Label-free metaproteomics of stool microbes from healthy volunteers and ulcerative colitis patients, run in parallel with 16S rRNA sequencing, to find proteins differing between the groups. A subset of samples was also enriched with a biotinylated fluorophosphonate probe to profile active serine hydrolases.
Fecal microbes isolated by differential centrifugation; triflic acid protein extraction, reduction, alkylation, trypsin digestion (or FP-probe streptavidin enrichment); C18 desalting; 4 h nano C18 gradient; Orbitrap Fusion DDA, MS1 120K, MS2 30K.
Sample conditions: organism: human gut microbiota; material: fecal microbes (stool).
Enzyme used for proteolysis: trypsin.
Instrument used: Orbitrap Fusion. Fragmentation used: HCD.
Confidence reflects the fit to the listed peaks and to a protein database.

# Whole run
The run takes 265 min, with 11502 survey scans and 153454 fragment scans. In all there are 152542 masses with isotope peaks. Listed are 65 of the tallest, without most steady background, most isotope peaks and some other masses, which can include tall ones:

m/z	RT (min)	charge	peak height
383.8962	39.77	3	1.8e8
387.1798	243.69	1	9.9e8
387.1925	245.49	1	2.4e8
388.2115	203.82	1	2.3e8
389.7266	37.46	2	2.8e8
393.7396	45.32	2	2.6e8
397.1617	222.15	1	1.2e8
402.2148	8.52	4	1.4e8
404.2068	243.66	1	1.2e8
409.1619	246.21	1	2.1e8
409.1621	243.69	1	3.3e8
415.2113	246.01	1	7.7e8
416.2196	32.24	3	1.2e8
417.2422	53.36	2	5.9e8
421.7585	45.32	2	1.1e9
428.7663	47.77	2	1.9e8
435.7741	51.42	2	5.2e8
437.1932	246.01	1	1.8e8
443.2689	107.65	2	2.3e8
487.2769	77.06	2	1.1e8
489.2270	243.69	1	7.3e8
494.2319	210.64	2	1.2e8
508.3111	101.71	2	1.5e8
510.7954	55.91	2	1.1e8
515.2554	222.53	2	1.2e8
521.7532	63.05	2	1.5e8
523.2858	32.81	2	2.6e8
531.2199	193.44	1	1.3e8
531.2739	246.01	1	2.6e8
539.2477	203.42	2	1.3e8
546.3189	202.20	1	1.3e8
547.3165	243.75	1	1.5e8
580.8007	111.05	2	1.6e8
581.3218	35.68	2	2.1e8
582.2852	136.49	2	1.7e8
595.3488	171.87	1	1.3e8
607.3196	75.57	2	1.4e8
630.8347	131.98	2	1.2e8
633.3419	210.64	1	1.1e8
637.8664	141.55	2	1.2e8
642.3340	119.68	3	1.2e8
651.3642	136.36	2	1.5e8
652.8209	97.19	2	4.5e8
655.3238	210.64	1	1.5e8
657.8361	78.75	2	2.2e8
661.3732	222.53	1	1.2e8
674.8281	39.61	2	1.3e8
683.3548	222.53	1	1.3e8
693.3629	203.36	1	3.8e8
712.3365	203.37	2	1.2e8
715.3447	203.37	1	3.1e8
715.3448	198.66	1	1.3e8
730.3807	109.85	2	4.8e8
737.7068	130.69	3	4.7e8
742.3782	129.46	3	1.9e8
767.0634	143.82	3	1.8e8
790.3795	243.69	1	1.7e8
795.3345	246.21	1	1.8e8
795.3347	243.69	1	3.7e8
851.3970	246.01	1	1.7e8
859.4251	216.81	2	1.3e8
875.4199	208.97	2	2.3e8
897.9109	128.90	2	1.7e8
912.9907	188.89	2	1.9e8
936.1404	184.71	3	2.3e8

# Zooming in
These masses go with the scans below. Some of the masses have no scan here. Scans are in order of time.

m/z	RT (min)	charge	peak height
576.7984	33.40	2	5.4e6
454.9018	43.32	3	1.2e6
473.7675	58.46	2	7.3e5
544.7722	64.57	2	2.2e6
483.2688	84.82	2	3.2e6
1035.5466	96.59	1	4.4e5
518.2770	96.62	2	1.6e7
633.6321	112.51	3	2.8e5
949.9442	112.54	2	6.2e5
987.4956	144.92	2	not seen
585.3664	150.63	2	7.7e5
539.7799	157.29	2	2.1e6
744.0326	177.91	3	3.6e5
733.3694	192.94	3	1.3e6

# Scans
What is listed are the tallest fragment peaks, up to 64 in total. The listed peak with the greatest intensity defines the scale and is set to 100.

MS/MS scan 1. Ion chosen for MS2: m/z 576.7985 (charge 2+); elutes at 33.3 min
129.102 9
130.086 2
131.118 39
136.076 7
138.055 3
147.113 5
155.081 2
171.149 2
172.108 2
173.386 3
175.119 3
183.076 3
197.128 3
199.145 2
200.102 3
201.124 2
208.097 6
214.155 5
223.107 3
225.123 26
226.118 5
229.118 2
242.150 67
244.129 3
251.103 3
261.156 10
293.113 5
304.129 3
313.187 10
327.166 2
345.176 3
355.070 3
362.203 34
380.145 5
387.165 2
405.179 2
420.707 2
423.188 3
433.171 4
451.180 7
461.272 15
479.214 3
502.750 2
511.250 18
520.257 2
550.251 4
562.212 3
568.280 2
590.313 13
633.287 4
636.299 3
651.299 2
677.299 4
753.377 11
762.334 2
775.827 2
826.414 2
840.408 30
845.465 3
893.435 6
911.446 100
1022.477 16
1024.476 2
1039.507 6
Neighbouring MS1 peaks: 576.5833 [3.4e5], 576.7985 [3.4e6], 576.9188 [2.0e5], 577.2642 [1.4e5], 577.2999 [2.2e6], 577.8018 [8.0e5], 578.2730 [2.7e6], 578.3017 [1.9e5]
Proposed peptide: LQASYEVTNK
Confidence: 99%
Competing matches: none close
Marked peaks: 147.113 (y1); 261.156 (y2); 362.203 (y3); 461.272 (y4); 590.313 (y5); 753.377 (y6); 840.408 (y7); 420.707 (y7++); 911.446 (y8); 1039.507 (y9); 520.257 (y9++); 242.150 (b2); 313.187 (b3); 129.102 (y1-H2O); 130.086 (y1-NH3); 244.129 (y2-NH3); 345.176 (y3-NH3); 893.435 (y8-H2O); 1022.477 (y9-NH3); 511.250 (y9-H2O++); 225.123 (b2-NH3); 214.155 (a2); 568.280 (p-NH3++); 172.108 (internal QA-CO); 200.102 (internal QA); 201.124 (internal VT); 223.107 (internal SY-CO); 229.118 (internal EV); 251.103 (internal SY); 293.113 (internal YE); 380.145 (internal SYE); 451.180 (internal ASYE); 479.214 (internal SYEV); 136.076 (imm Y)

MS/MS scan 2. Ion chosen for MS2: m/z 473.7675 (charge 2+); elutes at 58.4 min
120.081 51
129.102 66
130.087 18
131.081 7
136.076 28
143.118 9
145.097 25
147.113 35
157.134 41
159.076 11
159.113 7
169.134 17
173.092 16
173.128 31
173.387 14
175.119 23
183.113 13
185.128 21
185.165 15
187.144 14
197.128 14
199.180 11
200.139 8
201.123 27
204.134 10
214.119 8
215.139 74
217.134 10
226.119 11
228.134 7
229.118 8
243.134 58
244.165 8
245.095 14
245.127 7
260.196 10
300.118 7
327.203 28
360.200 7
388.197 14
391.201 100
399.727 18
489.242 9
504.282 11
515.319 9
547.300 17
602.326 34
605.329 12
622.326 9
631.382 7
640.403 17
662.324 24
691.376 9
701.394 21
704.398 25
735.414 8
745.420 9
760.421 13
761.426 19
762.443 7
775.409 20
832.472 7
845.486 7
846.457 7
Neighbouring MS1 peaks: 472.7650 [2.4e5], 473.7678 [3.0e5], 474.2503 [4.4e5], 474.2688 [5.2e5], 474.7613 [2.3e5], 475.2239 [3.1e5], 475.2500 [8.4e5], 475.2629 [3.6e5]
Proposed peptide: IEVTIPM[+15.9949]K
Confidence: 85%
Competing matches: none close
Marked peaks: 147.113 (y1); 391.201 (y3); 504.282 (y4); 605.329 (y5); 704.398 (y6); 243.134 (b2); 129.102 (y1-H2O); 130.087 (y1-NH3); 327.203 (y3-CH4SO); 640.403 (y6-CH4SO); 215.139 (a2)

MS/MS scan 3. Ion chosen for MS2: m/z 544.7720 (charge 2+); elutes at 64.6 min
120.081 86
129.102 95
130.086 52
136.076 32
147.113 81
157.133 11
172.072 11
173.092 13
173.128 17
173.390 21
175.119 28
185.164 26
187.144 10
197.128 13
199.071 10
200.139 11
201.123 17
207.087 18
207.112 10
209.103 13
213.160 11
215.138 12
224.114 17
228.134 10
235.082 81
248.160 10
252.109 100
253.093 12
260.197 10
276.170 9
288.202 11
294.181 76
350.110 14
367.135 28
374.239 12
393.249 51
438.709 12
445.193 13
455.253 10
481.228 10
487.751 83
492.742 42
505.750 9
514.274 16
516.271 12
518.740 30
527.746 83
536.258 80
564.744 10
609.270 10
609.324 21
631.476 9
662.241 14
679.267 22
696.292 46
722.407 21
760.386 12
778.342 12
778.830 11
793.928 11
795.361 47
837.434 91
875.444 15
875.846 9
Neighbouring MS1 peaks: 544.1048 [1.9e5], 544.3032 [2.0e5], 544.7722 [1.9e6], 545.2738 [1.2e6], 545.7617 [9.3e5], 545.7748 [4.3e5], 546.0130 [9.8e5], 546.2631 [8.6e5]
Proposed peptide: NHDLTDVFK
Confidence: 99%
Competing matches: none close
Marked peaks: 147.113 (y1); 294.181 (y2); 393.249 (y3); 609.324 (y5); 722.407 (y6); 837.434 (y7); 487.751 (y8++); 252.109 (b2); 367.135 (b3); 696.292 (b6); 795.361 (b7); 129.102 (y1-H2O); 130.086 (y1-NH3); 276.170 (y2-H2O); 235.082 (b2-NH3); 350.110 (b3-NH3); 679.267 (b6-NH3); 778.342 (b7-NH3); 224.114 (a2); 536.258 (p-NH3++); 187.144 (internal LT-CO); 197.128 (internal LT-H2O); 215.138 (internal LT); 253.093 (internal HD); 445.193 (internal DLTD); 120.081 (imm F)

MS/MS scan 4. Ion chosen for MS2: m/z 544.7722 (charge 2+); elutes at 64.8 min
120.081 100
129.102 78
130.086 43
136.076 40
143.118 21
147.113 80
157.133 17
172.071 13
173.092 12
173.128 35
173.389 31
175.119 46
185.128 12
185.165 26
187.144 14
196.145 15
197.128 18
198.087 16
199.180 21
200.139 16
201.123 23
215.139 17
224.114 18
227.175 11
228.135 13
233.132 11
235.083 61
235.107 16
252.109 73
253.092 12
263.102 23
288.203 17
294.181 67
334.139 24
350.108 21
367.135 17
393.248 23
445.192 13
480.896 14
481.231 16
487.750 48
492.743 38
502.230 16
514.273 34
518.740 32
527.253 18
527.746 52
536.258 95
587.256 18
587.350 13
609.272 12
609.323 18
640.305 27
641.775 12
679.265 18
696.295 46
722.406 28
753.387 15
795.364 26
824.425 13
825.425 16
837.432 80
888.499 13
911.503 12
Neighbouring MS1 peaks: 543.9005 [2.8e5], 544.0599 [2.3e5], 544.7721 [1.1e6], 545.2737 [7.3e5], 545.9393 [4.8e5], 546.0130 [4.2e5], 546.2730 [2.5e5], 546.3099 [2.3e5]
Same precursor as scan 3 and at about the same time. Recurring here: scan 3's b7, y1, y2, y3, y5, y6, y7 and y8++.
Proposed peptide: NHDLTDVFK
Confidence: 99%
Competing matches: none close
Marked peaks: 147.113 (y1); 294.181 (y2); 393.248 (y3); 609.323 (y5); 722.406 (y6); 837.432 (y7); 487.750 (y8++); 252.109 (b2); 367.135 (b3); 696.295 (b6); 795.364 (b7); 129.102 (y1-H2O); 130.086 (y1-NH3); 235.083 (b2-NH3); 350.108 (b3-NH3); 679.265 (b6-NH3); 224.114 (a2); 536.258 (p-NH3++); 187.144 (internal LT-CO); 197.128 (internal LT-H2O); 215.139 (internal LT); 253.092 (internal HD); 445.192 (internal DLTD); 120.081 (imm F)

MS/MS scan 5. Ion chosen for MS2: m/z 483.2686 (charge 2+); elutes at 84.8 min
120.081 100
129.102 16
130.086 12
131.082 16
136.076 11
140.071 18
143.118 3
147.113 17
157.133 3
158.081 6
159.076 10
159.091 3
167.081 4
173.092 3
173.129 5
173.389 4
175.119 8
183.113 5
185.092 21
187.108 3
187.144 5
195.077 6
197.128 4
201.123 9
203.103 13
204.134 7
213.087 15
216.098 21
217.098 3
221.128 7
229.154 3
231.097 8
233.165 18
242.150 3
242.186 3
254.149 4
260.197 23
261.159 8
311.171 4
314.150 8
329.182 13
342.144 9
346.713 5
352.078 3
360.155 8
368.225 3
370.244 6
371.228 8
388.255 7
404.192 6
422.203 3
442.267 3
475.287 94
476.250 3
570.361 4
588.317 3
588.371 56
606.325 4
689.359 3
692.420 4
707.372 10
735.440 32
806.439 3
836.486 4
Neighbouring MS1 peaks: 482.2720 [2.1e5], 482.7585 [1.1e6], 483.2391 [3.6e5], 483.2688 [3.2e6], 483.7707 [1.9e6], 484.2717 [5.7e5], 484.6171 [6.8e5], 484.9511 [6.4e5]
Proposed peptide: ETFLSQLK
Confidence: 99%
Competing matches: none close
Marked peaks: 147.113 (y1); 260.197 (y2); 388.255 (y3); 475.287 (y4); 588.371 (y5); 735.440 (y6); 368.225 (y6++); 836.486 (y7); 231.097 (b2); 129.102 (y1-H2O); 130.086 (y1-NH3); 242.186 (y2-H2O); 370.244 (y3-H2O); 371.228 (y3-NH3); 570.361 (y5-H2O); 213.087 (b2-H2O); 360.155 (b3-H2O); 203.103 (a2); 173.129 (internal LS-CO); 183.113 (internal LS-H2O); 201.123 (internal LS); 216.098 (internal SQ); 233.165 (internal FL-CO); 242.150 (internal QL); 261.159 (internal FL); 311.171 (internal LSQ-H2O); 329.182 (internal LSQ); 442.267 (internal LSQL); 476.250 (internal FLSQ); 120.081 (imm F)

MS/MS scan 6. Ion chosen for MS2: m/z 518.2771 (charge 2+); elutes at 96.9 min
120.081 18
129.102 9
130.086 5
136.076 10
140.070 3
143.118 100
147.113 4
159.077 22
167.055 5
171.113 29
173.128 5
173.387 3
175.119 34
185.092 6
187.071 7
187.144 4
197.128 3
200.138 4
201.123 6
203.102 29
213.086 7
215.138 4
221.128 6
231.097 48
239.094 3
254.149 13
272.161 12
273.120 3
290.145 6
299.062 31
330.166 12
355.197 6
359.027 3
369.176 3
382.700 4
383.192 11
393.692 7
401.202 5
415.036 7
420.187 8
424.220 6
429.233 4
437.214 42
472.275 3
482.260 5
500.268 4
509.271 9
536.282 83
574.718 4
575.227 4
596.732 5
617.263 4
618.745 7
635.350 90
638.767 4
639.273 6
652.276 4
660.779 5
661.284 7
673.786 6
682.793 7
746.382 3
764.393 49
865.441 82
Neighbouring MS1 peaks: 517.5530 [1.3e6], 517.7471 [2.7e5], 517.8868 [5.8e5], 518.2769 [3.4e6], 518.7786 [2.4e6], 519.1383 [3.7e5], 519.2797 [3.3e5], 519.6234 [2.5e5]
Proposed peptide: GITEVVFDR
Confidence: 99%
Competing matches: none close
Marked peaks: 175.119 (y1); 290.145 (y2); 437.214 (y3); 536.282 (y4); 635.350 (y5); 764.393 (y6); 382.700 (y6++); 865.441 (y7); 171.113 (b2); 272.161 (b3); 401.202 (b4); 500.268 (b5); 273.120 (y2-NH3); 420.187 (y3-NH3); 746.382 (y6-H2O); 424.220 (y7-H2O++); 254.149 (b3-H2O); 383.192 (b4-H2O); 482.260 (b5-H2O); 143.118 (a2); 472.275 (a5); 509.271 (p-H2O++); 187.144 (internal IT-CO); 197.128 (internal IT-H2O); 203.102 (internal TE-CO); 213.086 (internal TE-H2O); 215.138 (internal IT); 231.097 (internal TE); 330.166 (internal TEV); 429.233 (internal TEVV); 120.081 (imm F)

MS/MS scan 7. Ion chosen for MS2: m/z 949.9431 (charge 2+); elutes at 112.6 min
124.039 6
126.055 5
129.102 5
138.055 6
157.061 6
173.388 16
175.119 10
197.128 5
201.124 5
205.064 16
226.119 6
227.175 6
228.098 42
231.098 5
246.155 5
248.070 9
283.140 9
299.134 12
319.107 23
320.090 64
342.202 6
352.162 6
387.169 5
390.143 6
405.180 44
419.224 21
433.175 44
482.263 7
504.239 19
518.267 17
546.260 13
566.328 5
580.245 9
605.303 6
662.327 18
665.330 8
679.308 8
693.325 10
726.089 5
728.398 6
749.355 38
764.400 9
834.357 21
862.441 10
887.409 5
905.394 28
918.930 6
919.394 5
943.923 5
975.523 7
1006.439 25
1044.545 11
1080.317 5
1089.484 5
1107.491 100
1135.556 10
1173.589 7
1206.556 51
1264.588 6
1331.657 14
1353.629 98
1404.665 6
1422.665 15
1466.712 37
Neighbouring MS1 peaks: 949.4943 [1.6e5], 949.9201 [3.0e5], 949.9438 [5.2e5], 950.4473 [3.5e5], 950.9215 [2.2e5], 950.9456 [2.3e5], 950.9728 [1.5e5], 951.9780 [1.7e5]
Proposed peptide: GM[+15.9949]DIIFVTTANTDEEAR
Confidence: 99%
Competing matches: none close
Marked peaks: 175.119 (y1); 246.155 (y2); 504.239 (y4); 834.357 (y7); 905.394 (y8); 1006.439 (y9); 1107.491 (y10); 1206.556 (y11); 1353.629 (y12); 1466.712 (y13); 205.064 (b2); 320.090 (b3); 433.175 (b4); 546.260 (b5); 693.325 (b6); 1089.484 (y10-H2O); 482.263 (b5-CH4SO); 728.398 (b7-CH4SO); 405.180 (a4); 518.267 (a5); 665.330 (a6); 201.124 (internal VT); 227.175 (internal II); 342.202 (internal DII)

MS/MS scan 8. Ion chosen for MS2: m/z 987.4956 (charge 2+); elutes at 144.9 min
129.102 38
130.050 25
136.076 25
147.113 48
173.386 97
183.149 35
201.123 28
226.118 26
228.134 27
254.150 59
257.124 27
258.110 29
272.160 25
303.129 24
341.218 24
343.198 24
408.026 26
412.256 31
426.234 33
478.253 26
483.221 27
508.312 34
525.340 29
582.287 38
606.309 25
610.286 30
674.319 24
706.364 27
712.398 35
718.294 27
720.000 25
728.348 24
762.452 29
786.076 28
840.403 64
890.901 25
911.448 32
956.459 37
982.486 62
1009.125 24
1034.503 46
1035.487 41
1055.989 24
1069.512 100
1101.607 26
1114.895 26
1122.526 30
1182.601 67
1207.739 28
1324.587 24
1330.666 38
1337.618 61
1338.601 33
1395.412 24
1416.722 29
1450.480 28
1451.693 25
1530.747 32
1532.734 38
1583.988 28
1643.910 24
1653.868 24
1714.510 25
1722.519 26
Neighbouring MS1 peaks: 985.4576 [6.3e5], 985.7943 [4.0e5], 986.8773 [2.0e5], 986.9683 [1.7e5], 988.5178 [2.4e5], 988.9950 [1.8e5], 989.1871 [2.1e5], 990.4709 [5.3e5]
Proposed peptide: ASLATNSFLSAASFQETTK
Confidence: 99%
Competing matches: none close
Marked peaks: 147.113 (y1); 478.253 (y4); 606.309 (y5); 840.403 (y7); 911.448 (y8); 982.486 (y9); 1069.512 (y10); 1182.601 (y11); 1530.747 (y14); 272.160 (b3); 343.198 (b4); 129.102 (y1-H2O); 254.150 (b3-H2O); 426.234 (b5-H2O); 303.129 (internal TNS)

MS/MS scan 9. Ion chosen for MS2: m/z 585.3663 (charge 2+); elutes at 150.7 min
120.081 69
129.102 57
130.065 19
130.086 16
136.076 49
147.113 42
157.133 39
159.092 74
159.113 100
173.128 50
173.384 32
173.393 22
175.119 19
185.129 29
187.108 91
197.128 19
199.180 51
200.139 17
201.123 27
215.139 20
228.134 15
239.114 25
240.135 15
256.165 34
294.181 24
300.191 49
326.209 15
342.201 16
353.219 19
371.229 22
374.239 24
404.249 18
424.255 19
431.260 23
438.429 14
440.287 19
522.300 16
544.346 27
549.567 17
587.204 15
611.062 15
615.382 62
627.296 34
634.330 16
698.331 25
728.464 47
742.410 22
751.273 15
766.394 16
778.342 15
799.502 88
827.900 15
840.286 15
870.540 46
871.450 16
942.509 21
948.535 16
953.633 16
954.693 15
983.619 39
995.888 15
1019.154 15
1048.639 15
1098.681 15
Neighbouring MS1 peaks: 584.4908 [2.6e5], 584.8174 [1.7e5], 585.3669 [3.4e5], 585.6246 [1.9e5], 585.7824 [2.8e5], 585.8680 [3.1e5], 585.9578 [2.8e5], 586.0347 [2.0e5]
Proposed peptide: SVLAALALGNLK
Confidence: 99%
Competing matches: none close
Marked peaks: 147.113 (y1); 374.239 (y3); 431.260 (y4); 544.346 (y5); 615.382 (y6); 728.464 (y7); 799.502 (y8); 870.540 (y9); 983.619 (y10); 187.108 (b2); 300.191 (b3); 371.229 (b4); 129.102 (y1-H2O); 130.086 (y1-NH3); 353.219 (b4-H2O); 424.255 (b5-H2O); 159.113 (a2); 256.165 (internal LAA)

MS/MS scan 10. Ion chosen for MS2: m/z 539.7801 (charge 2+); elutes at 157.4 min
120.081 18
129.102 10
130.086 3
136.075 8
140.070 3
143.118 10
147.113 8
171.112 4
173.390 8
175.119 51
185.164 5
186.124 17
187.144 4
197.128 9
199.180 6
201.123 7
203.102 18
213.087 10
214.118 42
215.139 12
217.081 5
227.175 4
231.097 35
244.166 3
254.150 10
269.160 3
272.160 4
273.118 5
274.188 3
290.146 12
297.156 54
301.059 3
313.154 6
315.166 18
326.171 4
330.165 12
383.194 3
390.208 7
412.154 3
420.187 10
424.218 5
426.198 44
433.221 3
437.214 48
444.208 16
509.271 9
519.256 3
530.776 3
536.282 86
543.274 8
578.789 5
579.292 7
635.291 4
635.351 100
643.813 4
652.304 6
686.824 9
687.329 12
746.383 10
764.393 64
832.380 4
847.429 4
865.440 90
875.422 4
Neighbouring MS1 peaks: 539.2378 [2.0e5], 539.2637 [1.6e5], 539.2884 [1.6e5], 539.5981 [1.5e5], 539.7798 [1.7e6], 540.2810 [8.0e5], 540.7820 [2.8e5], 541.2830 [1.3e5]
Compared with scan 6, this peptide measures about 43.01 Da heavier. Shared peaks include scan 6's y1, y2, y3, y4, y5, y6 and y7. Moved by the same mass: scan 6's b2 to 214.118, b3 to 315.166, b4 to 444.208, b5 to 543.274.
Proposed peptide: [+43.0058]-GITEVVFDR
Confidence: 90%
Competing matches: none close
Marked peaks: 175.119 (y1); 290.146 (y2); 437.214 (y3); 536.282 (y4); 635.351 (y5); 764.393 (y6); 865.440 (y7); 433.221 (y7++); 214.118 (b2); 315.166 (b3); 444.208 (b4); 543.274 (b5); 273.118 (y2-NH3); 420.187 (y3-NH3); 519.256 (y4-NH3); 746.383 (y6-H2O); 847.429 (y7-H2O); 424.218 (y7-H2O++); 297.156 (b3-H2O); 426.198 (b4-H2O); 186.124 (a2); 530.776 (p-H2O++); 187.144 (internal IT-CO); 197.128 (internal IT-H2O); 203.102 (internal TE-CO); 213.087 (internal TE-H2O); 215.139 (internal IT); 231.097 (internal TE); 330.165 (internal TEV); 120.081 (imm F)

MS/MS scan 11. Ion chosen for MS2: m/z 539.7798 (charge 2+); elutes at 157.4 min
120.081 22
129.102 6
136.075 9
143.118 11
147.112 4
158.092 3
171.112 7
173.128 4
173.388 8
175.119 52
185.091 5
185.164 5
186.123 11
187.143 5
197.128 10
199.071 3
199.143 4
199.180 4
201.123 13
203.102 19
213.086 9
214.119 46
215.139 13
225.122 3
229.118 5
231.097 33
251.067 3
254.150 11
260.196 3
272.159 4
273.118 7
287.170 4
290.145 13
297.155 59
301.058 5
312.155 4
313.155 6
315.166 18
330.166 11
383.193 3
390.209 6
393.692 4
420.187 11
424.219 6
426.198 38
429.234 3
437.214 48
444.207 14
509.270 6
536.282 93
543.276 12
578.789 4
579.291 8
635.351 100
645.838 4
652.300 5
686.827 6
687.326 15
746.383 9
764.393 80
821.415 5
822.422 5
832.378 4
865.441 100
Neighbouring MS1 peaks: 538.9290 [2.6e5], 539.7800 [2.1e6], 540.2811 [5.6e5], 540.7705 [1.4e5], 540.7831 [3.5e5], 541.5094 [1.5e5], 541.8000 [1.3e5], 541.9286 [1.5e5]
Same precursor as scan 10 and at about the same time. Recurring here: that scan's b5, y1, y2, y3, y4, y5, y6 and y7.
Proposed peptide: [+43.0058]-GITEVVFDR
Confidence: 90%
Competing matches: none close
Marked peaks: 175.119 (y1); 290.145 (y2); 437.214 (y3); 536.282 (y4); 635.351 (y5); 764.393 (y6); 865.441 (y7); 214.119 (b2); 315.166 (b3); 444.207 (b4); 543.276 (b5); 158.092 (y1-NH3); 273.118 (y2-NH3); 420.187 (y3-NH3); 746.383 (y6-H2O); 424.219 (y7-H2O++); 297.155 (b3-H2O); 426.198 (b4-H2O); 186.123 (a2); 287.170 (a3); 187.143 (internal IT-CO); 197.128 (internal IT-H2O); 199.143 (internal VV); 201.123 (internal EV-CO); 203.102 (internal TE-CO); 213.086 (internal TE-H2O); 215.139 (internal IT); 229.118 (internal EV); 231.097 (internal TE); 312.155 (internal TEV-H2O); 330.166 (internal TEV); 429.234 (internal TEVV); 120.081 (imm F)

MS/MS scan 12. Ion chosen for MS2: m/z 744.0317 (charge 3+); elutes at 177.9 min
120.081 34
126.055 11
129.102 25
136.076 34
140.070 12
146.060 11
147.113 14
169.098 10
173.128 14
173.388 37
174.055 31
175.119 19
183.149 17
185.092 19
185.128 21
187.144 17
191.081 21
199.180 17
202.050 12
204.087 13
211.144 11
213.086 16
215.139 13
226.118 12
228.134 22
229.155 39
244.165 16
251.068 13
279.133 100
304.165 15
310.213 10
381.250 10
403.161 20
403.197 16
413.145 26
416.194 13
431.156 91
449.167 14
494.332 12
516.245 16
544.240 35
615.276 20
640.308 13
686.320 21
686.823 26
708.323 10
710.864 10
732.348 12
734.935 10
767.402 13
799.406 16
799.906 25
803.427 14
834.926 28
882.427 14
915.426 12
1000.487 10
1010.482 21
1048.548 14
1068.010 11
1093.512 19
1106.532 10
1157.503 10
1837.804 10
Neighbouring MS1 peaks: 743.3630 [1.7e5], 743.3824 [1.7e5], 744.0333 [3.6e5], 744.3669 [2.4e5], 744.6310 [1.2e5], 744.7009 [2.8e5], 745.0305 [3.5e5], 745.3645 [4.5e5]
Proposed peptide: ETW[+31.9898]LALLTIM[+15.9949]EHTLNHPY
Confidence: 90%
Competing matches: none close
Marked peaks: 279.133 (y2); 416.194 (y3); 1010.482 (y8); 1157.503 (y9); 686.320 (y11++); 799.406 (y13++); 834.926 (y14++); 449.167 (b3); 1093.512 (y9-CH4SO); 767.402 (y13-CH4SO++); 213.086 (b2-H2O); 431.156 (b3-H2O); 544.240 (b4-H2O); 615.276 (b5-H2O); 403.197 (internal W[+31.9898]LA); 136.076 (imm Y); 686.823 (y11++ 13C); 799.906 (y13++ 13C)

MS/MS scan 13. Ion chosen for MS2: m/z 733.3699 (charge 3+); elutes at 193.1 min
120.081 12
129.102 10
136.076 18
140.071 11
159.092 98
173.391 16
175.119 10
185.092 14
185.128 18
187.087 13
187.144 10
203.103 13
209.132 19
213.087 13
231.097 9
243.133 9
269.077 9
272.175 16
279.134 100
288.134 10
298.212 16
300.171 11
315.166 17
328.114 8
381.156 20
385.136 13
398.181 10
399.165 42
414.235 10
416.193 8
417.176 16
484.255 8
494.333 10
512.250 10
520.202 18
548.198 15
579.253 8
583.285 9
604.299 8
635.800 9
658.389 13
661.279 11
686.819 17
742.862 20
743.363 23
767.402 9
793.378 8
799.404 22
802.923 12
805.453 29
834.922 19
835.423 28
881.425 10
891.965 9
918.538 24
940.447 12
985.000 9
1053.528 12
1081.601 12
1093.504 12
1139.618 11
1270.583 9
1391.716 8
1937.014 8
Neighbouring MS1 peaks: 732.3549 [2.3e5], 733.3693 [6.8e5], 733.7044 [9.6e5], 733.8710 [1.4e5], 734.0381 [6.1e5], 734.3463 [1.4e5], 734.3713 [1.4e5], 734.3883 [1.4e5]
Relative to scan 12, the neutral mass is about 31.99 Da lighter. Recurring here: scan 12's y2, y3 and y13++. Moved by the same mass: that scan's b3 to 417.176.
Proposed peptide: ETWLALLTIM[+15.9949]EHTLNHPY
Confidence: 99%
Competing matches: none close
Marked peaks: 279.134 (y2); 416.193 (y3); 881.425 (y7); 579.253 (y9++); 1270.583 (y10); 635.800 (y10++); 742.862 (y12++); 799.404 (y13++); 231.097 (b2); 417.176 (b3); 891.965 (b15++); 398.181 (y3-H2O); 1093.504 (y9-CH4SO); 767.402 (y13-CH4SO++); 213.087 (b2-H2O); 399.165 (b3-H2O); 512.250 (b4-H2O); 583.285 (b5-H2O); 203.103 (a2); 185.128 (internal LA); 272.175 (internal WL-CO); 288.134 (internal TW); 298.212 (internal LAL); 300.171 (internal WL); 136.076 (imm Y); 159.092 (imm W); 743.363 (y12++ 13C)

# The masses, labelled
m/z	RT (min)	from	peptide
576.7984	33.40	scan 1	LQASYEVTNK
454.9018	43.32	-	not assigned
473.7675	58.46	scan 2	IEVTIPM[+15.9949]K
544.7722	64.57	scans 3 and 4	NHDLTDVFK
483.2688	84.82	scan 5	ETFLSQLK
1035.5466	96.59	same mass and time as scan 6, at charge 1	GITEVVFDR
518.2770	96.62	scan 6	GITEVVFDR
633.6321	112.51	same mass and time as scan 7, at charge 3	GM[+15.9949]DIIFVTTANTDEEAR
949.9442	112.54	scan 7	GM[+15.9949]DIIFVTTANTDEEAR
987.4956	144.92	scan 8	ASLATNSFLSAASFQETTK
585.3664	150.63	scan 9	SVLAALALGNLK
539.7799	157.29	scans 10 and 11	[+43.0058]-GITEVVFDR
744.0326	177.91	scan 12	ETW[+31.9898]LALLTIM[+15.9949]EHTLNHPY
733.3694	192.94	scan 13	ETWLALLTIM[+15.9949]EHTLNHPY